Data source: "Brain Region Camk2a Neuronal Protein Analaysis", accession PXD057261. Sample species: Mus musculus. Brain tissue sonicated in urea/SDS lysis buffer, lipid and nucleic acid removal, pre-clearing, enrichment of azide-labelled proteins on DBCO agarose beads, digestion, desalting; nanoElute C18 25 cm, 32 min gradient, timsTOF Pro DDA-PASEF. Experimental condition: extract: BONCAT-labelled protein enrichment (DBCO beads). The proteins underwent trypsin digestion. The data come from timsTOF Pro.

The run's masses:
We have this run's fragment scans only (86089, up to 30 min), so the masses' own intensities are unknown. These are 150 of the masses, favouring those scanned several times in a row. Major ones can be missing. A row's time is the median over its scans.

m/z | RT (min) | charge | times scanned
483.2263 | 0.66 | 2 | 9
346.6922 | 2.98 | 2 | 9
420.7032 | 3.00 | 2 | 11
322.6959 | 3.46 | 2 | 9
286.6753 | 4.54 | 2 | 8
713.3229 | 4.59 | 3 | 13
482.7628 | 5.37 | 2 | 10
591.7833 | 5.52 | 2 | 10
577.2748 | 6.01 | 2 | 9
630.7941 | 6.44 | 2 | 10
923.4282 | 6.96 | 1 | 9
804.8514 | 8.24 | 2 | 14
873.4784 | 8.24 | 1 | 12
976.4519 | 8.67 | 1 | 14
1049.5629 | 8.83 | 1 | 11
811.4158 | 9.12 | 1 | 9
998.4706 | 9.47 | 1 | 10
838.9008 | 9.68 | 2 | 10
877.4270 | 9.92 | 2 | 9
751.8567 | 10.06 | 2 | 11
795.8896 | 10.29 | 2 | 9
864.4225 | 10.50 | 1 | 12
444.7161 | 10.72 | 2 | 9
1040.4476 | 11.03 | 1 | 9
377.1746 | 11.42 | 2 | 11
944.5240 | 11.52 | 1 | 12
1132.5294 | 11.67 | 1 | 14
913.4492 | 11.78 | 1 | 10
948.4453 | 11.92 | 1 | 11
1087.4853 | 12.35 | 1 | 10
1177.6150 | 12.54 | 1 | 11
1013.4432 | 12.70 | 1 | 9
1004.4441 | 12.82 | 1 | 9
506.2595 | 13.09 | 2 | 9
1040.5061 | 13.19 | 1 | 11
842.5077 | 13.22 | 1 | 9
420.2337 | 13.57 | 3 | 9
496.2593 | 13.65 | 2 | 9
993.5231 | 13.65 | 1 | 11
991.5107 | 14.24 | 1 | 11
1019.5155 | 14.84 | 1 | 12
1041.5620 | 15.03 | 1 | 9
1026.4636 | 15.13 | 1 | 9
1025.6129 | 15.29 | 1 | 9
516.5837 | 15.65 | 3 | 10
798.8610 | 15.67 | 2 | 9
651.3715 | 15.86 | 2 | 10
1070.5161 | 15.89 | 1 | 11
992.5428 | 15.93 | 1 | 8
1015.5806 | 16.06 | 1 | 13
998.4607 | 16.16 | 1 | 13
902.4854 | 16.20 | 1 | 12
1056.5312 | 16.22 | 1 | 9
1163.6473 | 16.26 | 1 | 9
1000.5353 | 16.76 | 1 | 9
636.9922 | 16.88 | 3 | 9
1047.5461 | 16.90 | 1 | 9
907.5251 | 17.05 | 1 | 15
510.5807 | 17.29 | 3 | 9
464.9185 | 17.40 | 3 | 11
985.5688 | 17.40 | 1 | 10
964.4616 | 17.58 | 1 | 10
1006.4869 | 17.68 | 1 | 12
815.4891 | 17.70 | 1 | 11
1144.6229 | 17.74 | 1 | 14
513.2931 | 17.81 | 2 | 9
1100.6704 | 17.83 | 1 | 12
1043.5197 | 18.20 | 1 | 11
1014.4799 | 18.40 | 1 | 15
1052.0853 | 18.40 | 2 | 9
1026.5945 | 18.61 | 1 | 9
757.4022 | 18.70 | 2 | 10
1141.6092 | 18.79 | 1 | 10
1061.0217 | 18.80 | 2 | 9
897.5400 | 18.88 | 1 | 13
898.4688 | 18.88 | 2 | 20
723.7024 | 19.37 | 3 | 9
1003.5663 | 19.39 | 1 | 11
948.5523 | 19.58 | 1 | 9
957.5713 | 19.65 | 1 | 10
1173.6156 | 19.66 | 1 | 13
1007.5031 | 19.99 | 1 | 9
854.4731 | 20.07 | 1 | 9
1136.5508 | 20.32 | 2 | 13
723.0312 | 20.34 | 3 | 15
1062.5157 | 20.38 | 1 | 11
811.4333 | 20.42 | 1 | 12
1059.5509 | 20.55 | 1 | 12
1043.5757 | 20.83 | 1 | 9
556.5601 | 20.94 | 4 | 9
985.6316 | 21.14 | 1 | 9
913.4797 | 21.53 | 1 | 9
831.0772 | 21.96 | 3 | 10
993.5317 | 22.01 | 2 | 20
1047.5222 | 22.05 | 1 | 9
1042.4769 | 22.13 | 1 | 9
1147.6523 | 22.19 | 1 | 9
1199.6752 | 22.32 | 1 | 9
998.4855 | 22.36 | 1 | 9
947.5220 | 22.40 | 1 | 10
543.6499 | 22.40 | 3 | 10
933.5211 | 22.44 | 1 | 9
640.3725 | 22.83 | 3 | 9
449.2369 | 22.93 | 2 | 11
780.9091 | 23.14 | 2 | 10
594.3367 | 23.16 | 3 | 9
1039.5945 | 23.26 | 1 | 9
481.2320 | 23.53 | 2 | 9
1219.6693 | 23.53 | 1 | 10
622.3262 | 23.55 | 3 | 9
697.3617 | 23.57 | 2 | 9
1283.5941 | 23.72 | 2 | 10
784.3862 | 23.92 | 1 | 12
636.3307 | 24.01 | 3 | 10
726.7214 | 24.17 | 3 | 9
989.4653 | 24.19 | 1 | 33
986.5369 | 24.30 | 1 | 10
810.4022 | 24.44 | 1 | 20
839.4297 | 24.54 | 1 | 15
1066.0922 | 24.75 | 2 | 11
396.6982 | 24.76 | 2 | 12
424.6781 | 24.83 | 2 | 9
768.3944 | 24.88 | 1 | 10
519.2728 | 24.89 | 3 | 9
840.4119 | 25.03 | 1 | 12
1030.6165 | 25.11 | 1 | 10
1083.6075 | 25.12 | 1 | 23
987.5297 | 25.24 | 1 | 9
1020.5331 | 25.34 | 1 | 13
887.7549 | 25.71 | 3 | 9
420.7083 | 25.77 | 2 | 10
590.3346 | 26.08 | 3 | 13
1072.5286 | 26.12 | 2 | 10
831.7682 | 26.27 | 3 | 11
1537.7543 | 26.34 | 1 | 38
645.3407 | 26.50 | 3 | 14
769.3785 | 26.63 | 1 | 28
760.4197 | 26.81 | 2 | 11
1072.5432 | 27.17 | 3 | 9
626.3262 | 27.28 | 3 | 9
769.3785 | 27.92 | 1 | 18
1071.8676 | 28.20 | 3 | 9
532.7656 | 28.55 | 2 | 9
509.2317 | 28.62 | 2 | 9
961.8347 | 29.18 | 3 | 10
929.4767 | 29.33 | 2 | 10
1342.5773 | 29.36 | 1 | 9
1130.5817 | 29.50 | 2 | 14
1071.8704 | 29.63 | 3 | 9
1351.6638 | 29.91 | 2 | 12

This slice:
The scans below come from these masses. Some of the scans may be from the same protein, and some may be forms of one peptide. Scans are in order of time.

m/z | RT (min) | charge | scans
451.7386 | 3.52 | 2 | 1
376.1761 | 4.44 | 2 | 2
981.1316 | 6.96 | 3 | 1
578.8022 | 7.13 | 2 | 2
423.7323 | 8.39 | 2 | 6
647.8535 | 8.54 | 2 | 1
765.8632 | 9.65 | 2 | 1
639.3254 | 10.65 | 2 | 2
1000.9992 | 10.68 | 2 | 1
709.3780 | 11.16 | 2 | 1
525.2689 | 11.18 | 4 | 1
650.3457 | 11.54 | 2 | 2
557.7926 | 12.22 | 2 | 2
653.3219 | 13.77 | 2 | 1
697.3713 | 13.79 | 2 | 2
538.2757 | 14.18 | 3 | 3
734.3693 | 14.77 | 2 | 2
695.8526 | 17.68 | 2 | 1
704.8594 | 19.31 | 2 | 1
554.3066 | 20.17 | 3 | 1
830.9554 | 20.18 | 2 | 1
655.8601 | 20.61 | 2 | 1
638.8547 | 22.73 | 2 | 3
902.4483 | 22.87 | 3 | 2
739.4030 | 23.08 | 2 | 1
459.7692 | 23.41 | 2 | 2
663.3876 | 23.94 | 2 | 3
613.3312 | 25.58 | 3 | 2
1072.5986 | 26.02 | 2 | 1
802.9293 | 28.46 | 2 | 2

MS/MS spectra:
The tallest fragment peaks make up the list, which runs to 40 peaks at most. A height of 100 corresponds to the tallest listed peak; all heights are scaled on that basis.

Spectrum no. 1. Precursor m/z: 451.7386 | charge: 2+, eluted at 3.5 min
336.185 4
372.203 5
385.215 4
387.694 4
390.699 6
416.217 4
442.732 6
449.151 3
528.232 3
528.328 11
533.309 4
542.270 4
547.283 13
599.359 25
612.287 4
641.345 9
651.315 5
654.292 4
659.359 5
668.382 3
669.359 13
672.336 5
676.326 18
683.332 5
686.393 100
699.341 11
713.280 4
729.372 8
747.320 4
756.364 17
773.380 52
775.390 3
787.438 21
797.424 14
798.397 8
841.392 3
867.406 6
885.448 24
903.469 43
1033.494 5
Proposed peptide: DTSARPAGK
How sure: 99%
Protein: Alpha-tubulin N-acetyltransferase 1 (Atat1, Q8K341)
What each peak is:
- y7, 686.393
- y6, 599.359
- y8, 787.438
- b8, 756.364
- y7-NH3, 669.359
- y5, 528.328
- b7, 699.341
- precursor-H2O++, 442.732
- y8-H2O++, 385.215
- y7-H2O, 668.382

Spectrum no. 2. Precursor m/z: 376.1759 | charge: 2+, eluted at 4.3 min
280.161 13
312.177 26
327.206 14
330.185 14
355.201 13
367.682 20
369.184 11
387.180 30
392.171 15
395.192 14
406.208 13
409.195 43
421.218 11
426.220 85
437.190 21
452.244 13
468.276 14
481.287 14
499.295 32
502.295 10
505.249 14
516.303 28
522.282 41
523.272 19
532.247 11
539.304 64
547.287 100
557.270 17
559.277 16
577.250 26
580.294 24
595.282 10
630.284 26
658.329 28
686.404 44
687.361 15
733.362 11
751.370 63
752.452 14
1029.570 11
Proposed peptide: no confident match

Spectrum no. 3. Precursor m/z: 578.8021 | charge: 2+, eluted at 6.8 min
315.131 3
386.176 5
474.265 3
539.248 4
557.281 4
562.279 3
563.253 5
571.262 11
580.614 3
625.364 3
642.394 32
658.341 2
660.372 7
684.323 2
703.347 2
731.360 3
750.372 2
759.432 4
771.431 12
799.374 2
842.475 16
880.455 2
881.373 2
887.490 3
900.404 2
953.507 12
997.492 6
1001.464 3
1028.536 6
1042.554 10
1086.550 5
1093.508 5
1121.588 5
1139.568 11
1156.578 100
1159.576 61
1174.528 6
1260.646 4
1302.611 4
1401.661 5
Proposed peptide: ADQAEPEKLR
How sure: 90%
Protein: Proton-coupled zinc antiporter SLC30A1 (Slc30a1, Q60738)
What each peak is:
- y5, 642.394
- y7, 842.475
- y6, 771.431
- y8-NH3, 953.507
- b3, 315.131
- y5-NH3, 625.364

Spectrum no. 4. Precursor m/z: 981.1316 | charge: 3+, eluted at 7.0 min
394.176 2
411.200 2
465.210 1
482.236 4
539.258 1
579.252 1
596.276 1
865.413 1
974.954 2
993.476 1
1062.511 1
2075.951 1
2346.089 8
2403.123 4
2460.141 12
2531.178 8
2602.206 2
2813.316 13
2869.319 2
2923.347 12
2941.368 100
Proposed peptide: AGPNAAGGPATQPTAGGGSGSGSASGSASSGERPK
How sure: 90%
Protein: Kinesin-like protein KIF3C (Kif3c, O35066)
What each peak is:
- precursor, 2941.368
- y33, 2813.316
- y29, 2460.141
- y30, 2531.178
- y27, 2346.089
- y28, 2403.123
- b6, 482.236
- y23++, 974.954
- b5, 411.200
- y31, 2602.206
- b5-NH3, 394.176
- b12, 993.476
- b6-NH3, 465.210
- b8, 596.276
- b8-NH3, 579.252
- b11, 865.413
- y11, 1062.511
- b7, 539.258

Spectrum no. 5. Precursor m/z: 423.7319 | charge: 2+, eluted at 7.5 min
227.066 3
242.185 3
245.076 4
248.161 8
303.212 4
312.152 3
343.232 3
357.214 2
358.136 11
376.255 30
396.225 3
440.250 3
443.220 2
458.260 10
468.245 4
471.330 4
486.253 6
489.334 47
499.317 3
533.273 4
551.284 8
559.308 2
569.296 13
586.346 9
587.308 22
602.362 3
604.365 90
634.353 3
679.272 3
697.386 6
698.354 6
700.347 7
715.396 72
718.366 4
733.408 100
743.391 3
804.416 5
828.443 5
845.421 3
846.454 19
Proposed peptide: (+42.01)-AEDIKTK
How sure: 99%
Protein: Cytochrome c oxidase subunit 6B1 (Cox6b1, P56391)
What each peak is:
- y6, 733.408
- y5, 604.365
- y6-H2O, 715.396
- y4, 489.334
- y3, 376.255
- precursor, 846.454
- DIKT internal, 458.260
- y5-H2O, 586.346
- y2, 248.161
- b6, 700.347
- EDIK internal, 486.253
- y4-H2O, 471.330
- ED internal, 245.076
- IKT internal, 343.232
- ED-H2O internal, 227.066
- IK internal, 242.185
- DIK internal, 357.214

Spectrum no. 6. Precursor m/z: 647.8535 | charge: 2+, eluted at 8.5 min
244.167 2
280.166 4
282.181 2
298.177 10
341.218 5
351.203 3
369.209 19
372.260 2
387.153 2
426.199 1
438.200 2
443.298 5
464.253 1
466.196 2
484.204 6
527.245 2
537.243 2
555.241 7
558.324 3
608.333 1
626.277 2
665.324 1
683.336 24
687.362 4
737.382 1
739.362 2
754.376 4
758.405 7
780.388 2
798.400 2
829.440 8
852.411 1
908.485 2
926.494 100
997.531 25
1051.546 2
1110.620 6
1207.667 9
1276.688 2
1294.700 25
Proposed peptide: SPLAPAAEDAKPK
How sure: 99%
Protein: T-box brain protein 1 (Tbr1, Q64336)
What each peak is:
- y9, 926.494
- precursor, 1294.700
- y10, 997.531
- b4, 369.209
- b3, 298.177
- y12, 1207.667
- y8, 829.440
- PAAEDA internal, 555.241
- y7, 758.405
- y11, 1110.620
- PAAED internal, 484.204
- y4, 443.298
- a4, 341.218
- b3-H2O, 280.166
- y6, 687.362
- y5, 558.324
- b4-H2O, 351.203
- y9-H2O, 908.485
- y2, 244.167
- AAED internal, 387.153
- y3, 372.260
- b11, 1051.546
- PLA internal, 282.181
- b8, 737.382
- b9, 852.411

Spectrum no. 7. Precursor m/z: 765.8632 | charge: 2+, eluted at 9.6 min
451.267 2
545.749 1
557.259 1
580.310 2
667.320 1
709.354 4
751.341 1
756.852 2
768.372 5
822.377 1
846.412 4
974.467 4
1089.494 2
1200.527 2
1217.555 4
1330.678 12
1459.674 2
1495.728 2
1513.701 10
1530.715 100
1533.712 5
Proposed peptide: AEIQDQHEEYIR
How sure: 99%
Protein: Kinesin-like protein KIF3C (Kif3c, O35066)
What each peak is:
- precursor, 1530.715
- y6, 846.412
- y5, 709.354
- y9, 1217.555
- y7, 974.467
- y11, 1459.674
- y8, 1089.494
- y4, 580.310
- y9-NH3, 1200.527
- y3, 451.267
- precursor-H2O++, 756.852
- b5, 557.259
- b7, 822.377

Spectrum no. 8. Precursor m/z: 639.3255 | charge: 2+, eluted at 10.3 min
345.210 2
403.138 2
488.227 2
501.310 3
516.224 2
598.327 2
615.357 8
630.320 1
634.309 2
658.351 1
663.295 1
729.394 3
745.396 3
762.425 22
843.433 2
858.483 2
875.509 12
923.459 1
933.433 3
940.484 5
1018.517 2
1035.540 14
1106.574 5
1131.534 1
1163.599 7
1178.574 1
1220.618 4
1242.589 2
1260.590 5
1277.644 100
Proposed peptide: GGGAC(+57.02)LFNRPTK
How sure: 99%
Protein: Disintegrin and metalloproteinase domain-containing protein 23 (Adam23, Q9R1V7)
What each peak is:
- precursor, 1277.644
- y6, 762.425
- y8, 1035.540
- y7, 875.509
- y5, 615.357
- y10, 1163.599
- y9, 1106.574
- y11, 1220.618
- b9, 933.433
- y4, 501.310
- y6-NH3, 745.396
- y7-NH3, 858.483
- b5, 403.138
- a6, 488.227
- y5-NH3, 598.327
- b6, 516.224
- y3, 345.210
- y8-NH3, 1018.517
- precursor-H2O++, 630.320
- b11, 1131.534
- b7, 663.295

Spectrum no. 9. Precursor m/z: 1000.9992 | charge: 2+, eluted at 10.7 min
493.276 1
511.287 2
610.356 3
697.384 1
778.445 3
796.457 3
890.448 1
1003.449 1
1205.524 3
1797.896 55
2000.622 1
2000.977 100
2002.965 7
Proposed peptide: APVGSVVSVPSHS(+203.08)SASSDK
How sure: 10%
Next best: APVGSVVSVPSHSS(+203.08)ASSDK - 10%; APVGSVVSVPSHSSAS(+203.08)SDK - 10%; APVGSVVSVPSHSSASS(+203.08)DK - 5%
The site of the modification is ambiguous.
Protein: Arf-GAP domain and FG repeat-containing protein 1 (Agfg1, Q8K2K6), if the peptide is right
What each peak is (best match):
- precursor, 2000.977
- y10, 1205.524
- b9-H2O, 778.445
- b9, 796.457
- b7, 610.356
- b6, 511.287
- b6-H2O, 493.276
- b8, 697.384

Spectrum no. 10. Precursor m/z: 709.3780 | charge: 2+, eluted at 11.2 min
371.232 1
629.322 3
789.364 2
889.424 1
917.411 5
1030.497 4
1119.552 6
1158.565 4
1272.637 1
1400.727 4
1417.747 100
Proposed peptide: LRTEEC(+57.02)QLQLK
How sure: 90%
Protein: Protein phosphatase 1 regulatory subunit 21 (Ppp1r21, Q3TDD9)
What each peak is:
- precursor, 1417.747
- b7, 917.411
- b9, 1158.565
- b8, 1030.497
- b5, 629.322
- b6, 789.364
- a7, 889.424
- y3-NH3, 371.232

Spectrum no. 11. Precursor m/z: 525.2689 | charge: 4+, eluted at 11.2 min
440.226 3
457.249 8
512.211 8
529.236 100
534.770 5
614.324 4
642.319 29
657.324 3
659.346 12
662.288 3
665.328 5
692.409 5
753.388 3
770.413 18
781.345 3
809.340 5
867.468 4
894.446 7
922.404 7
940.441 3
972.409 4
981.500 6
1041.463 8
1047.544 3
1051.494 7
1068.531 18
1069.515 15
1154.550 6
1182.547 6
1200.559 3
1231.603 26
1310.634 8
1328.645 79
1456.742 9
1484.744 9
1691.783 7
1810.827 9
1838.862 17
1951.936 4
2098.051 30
Proposed peptide: RAEGDIKPYSSSDREFLK
How sure: 99%
Protein: Alpha-tubulin N-acetyltransferase 1 (Atat1, Q8K341)
What each peak is:
- b5, 529.236
- y11, 1328.645
- precursor, 2098.051
- b6, 642.319
- y10, 1231.603
- b7, 770.413
- y9, 1068.531
- b16, 1838.862
- y12, 1456.742
- b5-NH3, 512.211
- y11-H2O, 1310.634
- y9-NH3, 1051.494
- b15, 1691.783
- y8, 981.500
- y9++, 534.770
- y5, 692.409
- b17, 1951.936
- a6, 614.324
- b8, 867.468
- b7-NH3, 753.388

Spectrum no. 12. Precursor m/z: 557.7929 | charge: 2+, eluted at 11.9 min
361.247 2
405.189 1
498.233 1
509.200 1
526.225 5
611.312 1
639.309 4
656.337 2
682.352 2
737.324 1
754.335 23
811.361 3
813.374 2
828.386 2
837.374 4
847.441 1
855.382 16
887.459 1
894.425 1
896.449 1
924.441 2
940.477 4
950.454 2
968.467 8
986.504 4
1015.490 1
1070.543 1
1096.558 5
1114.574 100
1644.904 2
Proposed peptide: (-17.03)-QREEIDTLK
How sure: 99%
Protein: Protein phosphatase 1 regulatory subunit 21 (Ppp1r21, Q3TDD9)
What each peak is:
- precursor, 1114.574
- b6, 754.335
- b7, 855.382
- b8, 968.467
- b4, 526.225
- a8, 940.477
- b7-H2O, 837.374
- b5, 639.309
- y3, 361.247
- b8-H2O, 950.454
- b4-NH3, 509.200
- a4, 498.233
- a5, 611.312
- y7, 847.441

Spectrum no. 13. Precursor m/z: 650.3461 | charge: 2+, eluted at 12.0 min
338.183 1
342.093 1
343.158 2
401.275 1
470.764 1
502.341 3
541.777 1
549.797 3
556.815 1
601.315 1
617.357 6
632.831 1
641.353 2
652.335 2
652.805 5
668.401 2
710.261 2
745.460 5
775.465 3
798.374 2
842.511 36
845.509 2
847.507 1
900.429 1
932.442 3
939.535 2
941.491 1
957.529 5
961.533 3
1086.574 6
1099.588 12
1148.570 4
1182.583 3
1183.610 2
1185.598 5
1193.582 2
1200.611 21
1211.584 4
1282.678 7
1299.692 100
Proposed peptide: VNEDPKDTLLR
How sure: 99%
Protein: Kinesin-like protein KIF3C (Kif3c, O35066)
What each peak is:
- precursor, 1299.692
- y7, 842.511
- y10, 1200.611
- y5, 617.357
- y9, 1086.574
- y6, 745.460
- y8, 957.529
- y4, 502.341
- b7, 798.374
- y10-NH3, 1183.610
- precursor-H2O++, 641.353
- b3, 343.158
- y8-H2O, 939.535
- y8-NH3++, 470.764

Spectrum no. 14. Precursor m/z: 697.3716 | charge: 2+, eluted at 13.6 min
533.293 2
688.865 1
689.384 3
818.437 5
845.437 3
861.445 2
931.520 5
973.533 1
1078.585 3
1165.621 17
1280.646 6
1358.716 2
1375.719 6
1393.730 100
Proposed peptide: LDSFLERPSTTK
How sure: 99%
Protein: Kinesin-like protein KIF3C (Kif3c, O35066)
What each peak is:
- precursor, 1393.730
- y10, 1165.621
- y11, 1280.646
- y7, 818.437
- y8, 931.520
- y9, 1078.585
- y5, 533.293
- b7, 861.445

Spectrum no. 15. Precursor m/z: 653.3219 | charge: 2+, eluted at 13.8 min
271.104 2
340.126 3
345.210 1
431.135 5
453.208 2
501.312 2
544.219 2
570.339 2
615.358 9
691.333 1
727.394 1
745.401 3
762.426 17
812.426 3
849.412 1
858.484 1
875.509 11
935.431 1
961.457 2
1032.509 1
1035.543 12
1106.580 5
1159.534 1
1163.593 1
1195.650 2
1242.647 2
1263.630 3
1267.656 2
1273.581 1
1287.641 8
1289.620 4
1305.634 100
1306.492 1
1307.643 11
Relative to scan 8, the neutral mass is about 27.99 Da heavier. Shared peaks include scan 8's y3, y4, y5, y6, y7, y8, y9 and y10. Shifted by that mass: scan 8's b5 to 431.135, b6 to 544.219, b11 to 1159.534.
Proposed peptide: (+27.99)-GGGAC(+57.02)LFNRPTK
How sure: 85%
Protein: Disintegrin and metalloproteinase domain-containing protein 23 (Adam23, Q9R1V7)
What each peak is:
- precursor, 1305.634
- y6, 762.426
- y8, 1035.543
- y7, 875.509
- y5, 615.358
- y9, 1106.580
- b5, 431.135
- y6-NH3, 745.401
- b6, 544.219
- y4, 501.312
- b4, 271.104
- y10, 1163.593
- y3, 345.210
- y7-NH3, 858.484
- b11, 1159.534

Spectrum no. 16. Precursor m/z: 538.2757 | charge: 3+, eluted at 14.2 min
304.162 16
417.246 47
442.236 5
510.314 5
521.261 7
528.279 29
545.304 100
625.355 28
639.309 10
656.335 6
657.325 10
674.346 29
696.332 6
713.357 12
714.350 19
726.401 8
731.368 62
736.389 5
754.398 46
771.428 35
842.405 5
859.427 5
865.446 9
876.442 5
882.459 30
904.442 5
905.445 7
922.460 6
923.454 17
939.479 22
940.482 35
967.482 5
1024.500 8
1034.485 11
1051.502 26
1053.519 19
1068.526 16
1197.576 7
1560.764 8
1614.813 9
Proposed peptide: S(-18.01)HKLSM(+15.99)LSGELEQR
How sure: 10%
Next best: SHKLS(-18.01)M(+15.99)LSGELEQR - 10%; SHKLSM(+15.99)LS(-18.01)GELEQR - 10%
The site of the modification is ambiguous.
Protein: Coiled-coil domain-containing protein 92 (Ccdc92, Q8VDN4), if the peptide is right
What each peak is (best match):
- y4, 545.304
- y6, 731.368
- b8, 882.459
- y5, 674.346
- y4-NH3, 528.279
- b10-NH3, 1051.502
- b9, 939.479
- y6-NH3, 714.350
- b10, 1068.526
- y6-H2O, 713.357
- y5-NH3, 657.325
- y5-H2O, 656.335
- b9-NH3, 922.460

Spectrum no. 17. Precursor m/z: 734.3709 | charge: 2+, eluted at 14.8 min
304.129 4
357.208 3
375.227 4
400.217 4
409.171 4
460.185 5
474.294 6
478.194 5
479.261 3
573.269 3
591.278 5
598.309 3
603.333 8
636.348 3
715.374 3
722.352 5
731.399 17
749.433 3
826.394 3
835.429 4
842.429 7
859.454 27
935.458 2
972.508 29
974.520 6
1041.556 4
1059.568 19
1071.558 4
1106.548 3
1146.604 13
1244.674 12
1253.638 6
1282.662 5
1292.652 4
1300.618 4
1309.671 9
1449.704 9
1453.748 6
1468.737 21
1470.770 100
Proposed peptide: GTYSSLQQEVEVK
How sure: 99%
Protein: Kinesin-like protein KIF3C (Kif3c, O35066)
What each peak is:
- y7, 859.454
- y9, 1059.568
- y6, 731.399
- y10, 1146.604
- y11, 1309.671
- y5, 603.333
- y7-NH3, 842.429
- y4, 474.294
- b5-H2O, 478.194
- b6-H2O, 591.278
- y3, 375.227
- b3-H2O, 304.129
- y11-NH3, 1292.652
- b4, 409.171
- y9-H2O, 1041.556
- y3-H2O, 357.208

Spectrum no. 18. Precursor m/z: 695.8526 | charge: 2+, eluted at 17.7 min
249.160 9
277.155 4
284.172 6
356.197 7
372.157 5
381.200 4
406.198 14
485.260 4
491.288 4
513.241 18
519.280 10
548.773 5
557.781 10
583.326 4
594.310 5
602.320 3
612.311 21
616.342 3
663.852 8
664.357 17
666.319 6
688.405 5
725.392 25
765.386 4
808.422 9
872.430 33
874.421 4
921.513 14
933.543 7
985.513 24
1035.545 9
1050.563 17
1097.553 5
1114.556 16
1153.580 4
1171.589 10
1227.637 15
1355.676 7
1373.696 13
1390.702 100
Proposed peptide: YLELM(+15.99)IVNDHK
How sure: 99%
Protein: Disintegrin and metalloproteinase domain-containing protein 23 (Adam23, Q9R1V7)
What each peak is:
- precursor, 1390.702
- y7, 872.430
- y6, 725.392
- y8, 985.513
- y5, 612.311
- y4, 513.241
- y9-CH4SO, 1050.563
- y9, 1114.556
- y10, 1227.637
- b3, 406.198
- y8-CH4SO, 921.513
- b4, 519.280
- y9++, 557.781
- a2, 249.160
- precursor-CH4SO++, 663.852
- y2, 284.172
- b5, 666.319
- y9-H2O++, 548.773
- b2, 277.155
- a4, 491.288
- b5-CH4SO, 602.320

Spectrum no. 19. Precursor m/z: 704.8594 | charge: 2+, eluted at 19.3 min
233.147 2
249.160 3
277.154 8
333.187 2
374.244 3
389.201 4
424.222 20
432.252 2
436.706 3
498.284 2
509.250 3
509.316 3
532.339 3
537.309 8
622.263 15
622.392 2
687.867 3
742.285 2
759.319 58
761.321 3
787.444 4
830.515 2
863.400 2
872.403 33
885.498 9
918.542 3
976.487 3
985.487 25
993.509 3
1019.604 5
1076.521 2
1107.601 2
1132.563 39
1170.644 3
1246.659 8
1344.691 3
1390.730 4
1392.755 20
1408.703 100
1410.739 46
Proposed peptide: YLFLIHC(+57.02)EGTR
How sure: 99%
Protein: 1-acyl-sn-glycerol-3-phosphate acyltransferase delta (Agpat4, Q8K4X7)
What each peak is:
- precursor, 1408.703
- y6, 759.319
- y9, 1132.563
- y7, 872.403
- y8, 985.487
- b3, 424.222
- y5, 622.263
- b4, 537.309
- b2, 277.154
- b6, 787.444
- LFL internal, 374.244
- y7++, 436.706
- a2, 249.160
- y3, 333.187
- b8, 1076.521

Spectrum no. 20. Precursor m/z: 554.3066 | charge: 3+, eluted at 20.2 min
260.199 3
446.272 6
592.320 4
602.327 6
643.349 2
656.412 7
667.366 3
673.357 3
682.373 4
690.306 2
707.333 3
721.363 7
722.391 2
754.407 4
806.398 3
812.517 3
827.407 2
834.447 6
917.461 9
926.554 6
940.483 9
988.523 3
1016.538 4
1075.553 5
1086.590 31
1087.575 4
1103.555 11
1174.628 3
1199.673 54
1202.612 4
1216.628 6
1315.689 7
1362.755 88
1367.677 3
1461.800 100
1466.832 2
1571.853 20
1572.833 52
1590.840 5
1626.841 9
Proposed peptide: AQVYLC(+57.02)NRPLWLK
How sure: 99%
Protein: T-box brain protein 1 (Tbr1, Q64336)
What each peak is:
- y11, 1461.800
- y10, 1362.755
- y9, 1199.673
- y12-NH3, 1572.833
- y8, 1086.590
- y5, 656.412
- y7, 926.554
- y3, 446.272
- y6, 812.517
- y2, 260.199
- y10-NH3++, 673.357

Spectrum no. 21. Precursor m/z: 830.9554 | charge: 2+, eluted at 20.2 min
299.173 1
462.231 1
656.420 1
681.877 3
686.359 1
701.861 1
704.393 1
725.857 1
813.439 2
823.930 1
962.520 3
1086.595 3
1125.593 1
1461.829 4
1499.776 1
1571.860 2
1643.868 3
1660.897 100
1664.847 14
Same neutral mass as scan 20, at another charge and at about the same time. Shared peaks include scan 20's y5, y8 and y11.
Proposed peptide: AQVYLC(+57.02)NRPLWLK
How sure: 90%
Protein: T-box brain protein 1 (Tbr1, Q64336)
What each peak is:
- y11, 1461.829
- y10++, 681.877
- y8, 1086.595
- b4, 462.231
- b3, 299.173
- y5, 656.420

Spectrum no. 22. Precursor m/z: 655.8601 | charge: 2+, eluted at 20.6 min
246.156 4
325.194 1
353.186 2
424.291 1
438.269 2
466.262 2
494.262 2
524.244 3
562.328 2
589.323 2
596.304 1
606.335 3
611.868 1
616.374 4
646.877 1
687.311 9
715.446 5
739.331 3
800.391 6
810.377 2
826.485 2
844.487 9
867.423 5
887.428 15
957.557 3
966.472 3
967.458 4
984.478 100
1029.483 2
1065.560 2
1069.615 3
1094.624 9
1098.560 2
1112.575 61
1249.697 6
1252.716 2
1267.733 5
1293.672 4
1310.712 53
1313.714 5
Proposed peptide: VVKPSLYYDAR
How sure: 99%
Protein: NADH dehydrogenase [ubiquinone] 1 beta subcomplex subunit 5, mitochondrial (Ndufb5, Q9CQH3)
What each peak is:
- y8, 984.478
- y9, 1112.575
- precursor, 1310.712
- y7, 887.428
- y5, 687.311
- y6, 800.391
- y2, 246.156
- y8-NH3, 967.458
- y4, 524.244
- PSLYYD internal, 739.331
- y8-H2O, 966.472
- b9, 1065.560
- b4, 424.291

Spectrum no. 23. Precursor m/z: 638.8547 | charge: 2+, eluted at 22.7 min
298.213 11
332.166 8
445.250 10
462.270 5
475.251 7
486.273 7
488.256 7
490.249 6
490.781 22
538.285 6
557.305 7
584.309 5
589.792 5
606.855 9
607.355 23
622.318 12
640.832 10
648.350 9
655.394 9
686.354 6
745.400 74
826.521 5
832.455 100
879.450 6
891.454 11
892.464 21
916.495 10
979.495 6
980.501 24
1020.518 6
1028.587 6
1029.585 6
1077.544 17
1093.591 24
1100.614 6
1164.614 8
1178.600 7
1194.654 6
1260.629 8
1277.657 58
Proposed peptide: IALM(+15.99)PLFQAEK
How sure: 90%
Protein: NADH dehydrogenase [ubiquinone] 1 alpha subcomplex subunit 13 (Ndufa13, Q9ERS2)
What each peak is:
- y7, 832.455
- y5, 622.318
- b3, 298.213
- b4, 445.250
- precursor-CH4SO++, 606.855
- b6, 655.394
- ALM(+15.99) internal, 332.166
- PLFQA internal, 557.305
- PLFQ internal, 486.273
- y4, 475.251
- y8, 979.495
- y9-NH3++, 538.285
- y8++, 490.249
- PLFQAE internal, 686.354
Apparently also in the isolation window: VTGQFPWSSLR, 2+, precursor 639.34. Ions: y4 462.270, y5 648.350, y6 745.400, y7 892.464, y9 1077.544, y10 1178.600

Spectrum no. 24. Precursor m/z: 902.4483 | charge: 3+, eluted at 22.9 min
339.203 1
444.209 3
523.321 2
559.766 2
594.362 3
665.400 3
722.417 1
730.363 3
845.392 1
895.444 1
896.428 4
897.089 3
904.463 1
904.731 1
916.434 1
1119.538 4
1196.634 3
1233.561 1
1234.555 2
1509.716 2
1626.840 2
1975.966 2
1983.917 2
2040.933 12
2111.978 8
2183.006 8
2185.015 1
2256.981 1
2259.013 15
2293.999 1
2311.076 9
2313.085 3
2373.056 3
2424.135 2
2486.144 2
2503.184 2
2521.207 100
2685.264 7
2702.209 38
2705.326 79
Proposed peptide: ALPLQAAGC(+57.02)TGRPLGYYADPSGWGAR
How sure: 90%
Protein: T-box brain protein 1 (Tbr1, Q64336)
What each peak is:
- y24, 2521.207
- precursor, 2705.326
- y19, 2040.933
- y22, 2311.076
- y21, 2183.006
- y20, 2111.978
- y7, 730.363
- b6, 594.362
- b7, 665.400
- b12, 1196.634
- b19, 1975.966
- y24-H2O, 2503.184
- y23, 2424.135
- y18, 1983.917
- y14, 1509.716
- b16, 1626.840
- b5, 523.321
- y8, 845.392
- b17++, 895.444
- b8, 722.417
- PLQ internal, 339.203
- y9, 916.434

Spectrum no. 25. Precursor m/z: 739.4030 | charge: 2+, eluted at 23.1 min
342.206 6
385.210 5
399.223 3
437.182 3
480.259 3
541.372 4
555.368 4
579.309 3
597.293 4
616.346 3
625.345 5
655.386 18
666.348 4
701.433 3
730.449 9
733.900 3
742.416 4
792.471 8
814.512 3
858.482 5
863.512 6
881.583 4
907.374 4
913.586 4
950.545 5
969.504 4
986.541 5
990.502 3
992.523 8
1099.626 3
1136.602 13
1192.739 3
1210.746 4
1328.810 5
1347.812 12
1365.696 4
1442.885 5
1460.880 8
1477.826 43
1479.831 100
Proposed peptide: (+27.99)-SLLGESAPALHLNK
How sure: 80%
Next best: S(+27.99)LLGESAPALHLNK - 5%
The site of the modification is ambiguous.
Protein: Arf-GAP domain and FG repeat-containing protein 1 (Agfg1, Q8K2K6)
What each peak is (best match):
- y11, 1136.602
- y7, 792.471
- b3, 342.206
- y8, 863.512
- y9, 950.545
- y12++, 625.345
- b13++, 666.348
- b6-H2O, 597.293
- b4, 399.223
- y12-H2O++, 616.346

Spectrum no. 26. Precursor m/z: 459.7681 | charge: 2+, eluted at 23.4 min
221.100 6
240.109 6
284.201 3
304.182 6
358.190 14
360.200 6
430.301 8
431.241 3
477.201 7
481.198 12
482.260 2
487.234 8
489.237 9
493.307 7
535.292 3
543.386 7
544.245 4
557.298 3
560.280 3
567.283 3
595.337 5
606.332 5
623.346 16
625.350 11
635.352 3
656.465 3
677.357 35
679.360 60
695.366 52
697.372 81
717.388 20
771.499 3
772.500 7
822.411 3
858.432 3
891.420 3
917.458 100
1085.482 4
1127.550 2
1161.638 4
Proposed peptide: M(+15.99)DLIGLLK
How sure: 90%
Protein: 1-acyl-sn-glycerol-3-phosphate acyltransferase delta (Agpat4, Q8K4X7)
What each peak is:
- b4, 489.237
- y4, 430.301
- y5, 543.386
- y6, 656.465
- y7, 771.499
- b5-CH4SO, 482.260

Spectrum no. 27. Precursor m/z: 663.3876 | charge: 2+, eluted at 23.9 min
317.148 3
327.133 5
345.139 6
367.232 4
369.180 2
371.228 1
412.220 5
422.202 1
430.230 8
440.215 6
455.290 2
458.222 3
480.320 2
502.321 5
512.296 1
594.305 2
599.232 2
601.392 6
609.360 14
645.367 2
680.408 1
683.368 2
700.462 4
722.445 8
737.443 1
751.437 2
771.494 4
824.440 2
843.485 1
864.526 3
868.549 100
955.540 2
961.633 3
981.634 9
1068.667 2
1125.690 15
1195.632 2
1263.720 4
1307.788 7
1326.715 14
Proposed peptide: AEGSLPAVVIEIK
How sure: 99%
Protein: Proton-coupled zinc antiporter SLC30A1 (Slc30a1, Q60738)
What each peak is:
- y8, 868.549
- y11, 1125.690
- PAVVIE internal, 609.360
- y9, 981.634
- a5, 430.230
- b5-H2O, 440.215
- y5, 601.392
- b4, 345.139
- b4-H2O, 327.133
- y4, 502.321
- y7, 771.494
- PAVV internal, 367.232
- y6, 700.462
- b5, 458.222
- a4, 317.148
- y10, 1068.667
- b9, 824.440
- PAVVI internal, 480.320
- y3-H2O, 371.228

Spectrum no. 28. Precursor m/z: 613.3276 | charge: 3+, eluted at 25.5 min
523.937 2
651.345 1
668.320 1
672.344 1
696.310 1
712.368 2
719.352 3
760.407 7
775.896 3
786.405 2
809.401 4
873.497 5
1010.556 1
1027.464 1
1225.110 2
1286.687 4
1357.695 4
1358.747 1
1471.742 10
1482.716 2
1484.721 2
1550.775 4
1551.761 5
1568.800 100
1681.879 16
Proposed peptide: GVIPNAFEHIFTHISR
How sure: 99%
Protein: Kinesin-like protein KIF3C (Kif3c, O35066)
What each peak is:
- y13, 1568.800
- y14, 1681.879
- y12, 1471.742
- y6, 760.407
- y7, 873.497
- y13-NH3, 1551.761
- y11, 1357.695
- y13-H2O, 1550.775
- y13-H2O++, 775.896
- y8, 1010.556
- PNAFEH internal, 696.310

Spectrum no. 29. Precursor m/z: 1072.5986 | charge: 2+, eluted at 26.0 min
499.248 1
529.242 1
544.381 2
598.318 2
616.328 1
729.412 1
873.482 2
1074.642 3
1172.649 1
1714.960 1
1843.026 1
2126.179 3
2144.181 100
Proposed peptide: STLQSVISGVGELDVDKGLVK
How sure: 90%
Protein: Centrosomal protein of 41 kDa (Cep41, Q99NF3)
What each peak is:
- precursor, 2144.181
- b6-H2O, 598.318
- y5, 544.381
- y11, 1172.649
- b5-H2O, 499.248
- b7, 729.412
- y17, 1714.960
- y18, 1843.026
- b6, 616.328

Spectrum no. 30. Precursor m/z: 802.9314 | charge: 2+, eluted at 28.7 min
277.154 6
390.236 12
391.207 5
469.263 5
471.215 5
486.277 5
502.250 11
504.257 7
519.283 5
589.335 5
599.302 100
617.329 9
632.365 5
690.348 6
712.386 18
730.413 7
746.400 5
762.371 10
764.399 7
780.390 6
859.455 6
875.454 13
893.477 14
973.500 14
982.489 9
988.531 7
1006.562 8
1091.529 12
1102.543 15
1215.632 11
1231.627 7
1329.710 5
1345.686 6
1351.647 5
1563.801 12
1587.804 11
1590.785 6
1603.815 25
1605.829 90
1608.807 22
Proposed peptide: YLIIENFIPPEEK
How sure: 99%
Protein: Kinesin-like protein KIF3C (Kif3c, O35066)
What each peak is:
- y5, 599.302
- y6, 712.386
- y9, 1102.543
- y8, 973.500
- b7, 893.477
- b3, 390.236
- y4, 502.250
- y10, 1215.632
- b8, 1006.562
- y7, 859.455
- b2, 277.154
- b6, 746.400
- b5, 632.365
- b11, 1329.710

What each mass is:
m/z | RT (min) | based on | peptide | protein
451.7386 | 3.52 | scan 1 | DTSARPAGK | Atat1
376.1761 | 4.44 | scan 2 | unknown | -
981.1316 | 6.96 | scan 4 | AGPNAAGGPATQPTAGGGSGSGSASGSASSGERPK | Kif3c
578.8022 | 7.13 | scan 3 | ADQAEPEKLR | Slc30a1
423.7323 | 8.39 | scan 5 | (+42.01)-AEDIKTK | Cox6b1
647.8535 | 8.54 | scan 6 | SPLAPAAEDAKPK | Tbr1
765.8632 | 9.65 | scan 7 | AEIQDQHEEYIR | Kif3c
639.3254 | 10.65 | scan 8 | GGGAC(+57.02)LFNRPTK | Adam23
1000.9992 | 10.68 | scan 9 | APVGSVVSVPSHS(+203.08)SASSDK (only a guess) | Agfg1, if the peptide is right
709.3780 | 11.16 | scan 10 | LRTEEC(+57.02)QLQLK | Ppp1r21
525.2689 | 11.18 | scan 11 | RAEGDIKPYSSSDREFLK | Atat1
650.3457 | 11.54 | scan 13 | VNEDPKDTLLR | Kif3c
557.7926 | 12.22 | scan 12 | (-17.03)-QREEIDTLK | Ppp1r21
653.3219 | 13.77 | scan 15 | (+27.99)-GGGAC(+57.02)LFNRPTK | Adam23
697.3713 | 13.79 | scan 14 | LDSFLERPSTTK | Kif3c
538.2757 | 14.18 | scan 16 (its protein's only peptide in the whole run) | S(-18.01)HKLSM(+15.99)LSGELEQR (only a guess) | Ccdc92, if the peptide is right (rests on one peptide)
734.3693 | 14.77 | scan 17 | GTYSSLQQEVEVK | Kif3c
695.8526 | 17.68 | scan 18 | YLELM(+15.99)IVNDHK | Adam23
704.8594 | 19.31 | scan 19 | YLFLIHC(+57.02)EGTR | Agpat4
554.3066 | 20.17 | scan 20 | AQVYLC(+57.02)NRPLWLK | Tbr1
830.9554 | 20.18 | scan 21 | AQVYLC(+57.02)NRPLWLK | Tbr1
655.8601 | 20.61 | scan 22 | VVKPSLYYDAR | Ndufb5
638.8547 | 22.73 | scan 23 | IALM(+15.99)PLFQAEK | Ndufa13
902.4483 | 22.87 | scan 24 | ALPLQAAGC(+57.02)TGRPLGYYADPSGWGAR | Tbr1
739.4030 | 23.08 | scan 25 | (+27.99)-SLLGESAPALHLNK (site uncertain) | Agfg1
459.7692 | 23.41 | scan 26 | M(+15.99)DLIGLLK | Agpat4
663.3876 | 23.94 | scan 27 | AEGSLPAVVIEIK | Slc30a1
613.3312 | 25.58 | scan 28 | GVIPNAFEHIFTHISR | Kif3c
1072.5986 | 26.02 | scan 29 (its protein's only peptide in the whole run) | STLQSVISGVGELDVDKGLVK | Cep41 (rests on one peptide)
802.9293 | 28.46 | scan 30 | YLIIENFIPPEEK | Kif3c

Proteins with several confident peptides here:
- Scans 1 and 11: 2 peptides of Alpha-tubulin N-acetyltransferase 1 (Atat1, Q8K341). These scans cover residues 82-90 and 227-244 of its 421 residues.
- Scans 3 and 27: 2 peptides of Proton-coupled zinc antiporter SLC30A1 (Slc30a1, Q60738). These scans cover residues 199-208 and 480-492 of its 503 residues.
- Scans 4, 7, 13, 14, 17, 28 and 30: 7 peptides of Kinesin-like protein KIF3C (Kif3c, O35066). These scans cover residues 118-133, 256-290, 373-383, 574-586, 602-613, 633-645 and 747-758 of its 796 residues.
- Scans 6, 20, 21 and 24: 3 peptides of T-box brain protein 1 (Tbr1, Q64336). These scans cover residues 204-216, 523-548 and 594-606 of its 681 residues.
- Scans 8, 15 and 18: 2 peptides of Disintegrin and metalloproteinase domain-containing protein 23 (Adam23, Q9R1V7). These scans cover residues 297-307 and 484-495 of its 829 residues.
- Scans 10 and 12: 2 peptides of Protein phosphatase 1 regulatory subunit 21 (Ppp1r21, Q3TDD9). These scans cover residues 195-205 and 759-767 of its 780 residues.
- Scans 19 and 26: 2 peptides of 1-acyl-sn-glycerol-3-phosphate acyltransferase delta (Agpat4, Q8K4X7). These scans cover residues 1-8 and 169-179 of its 378 residues.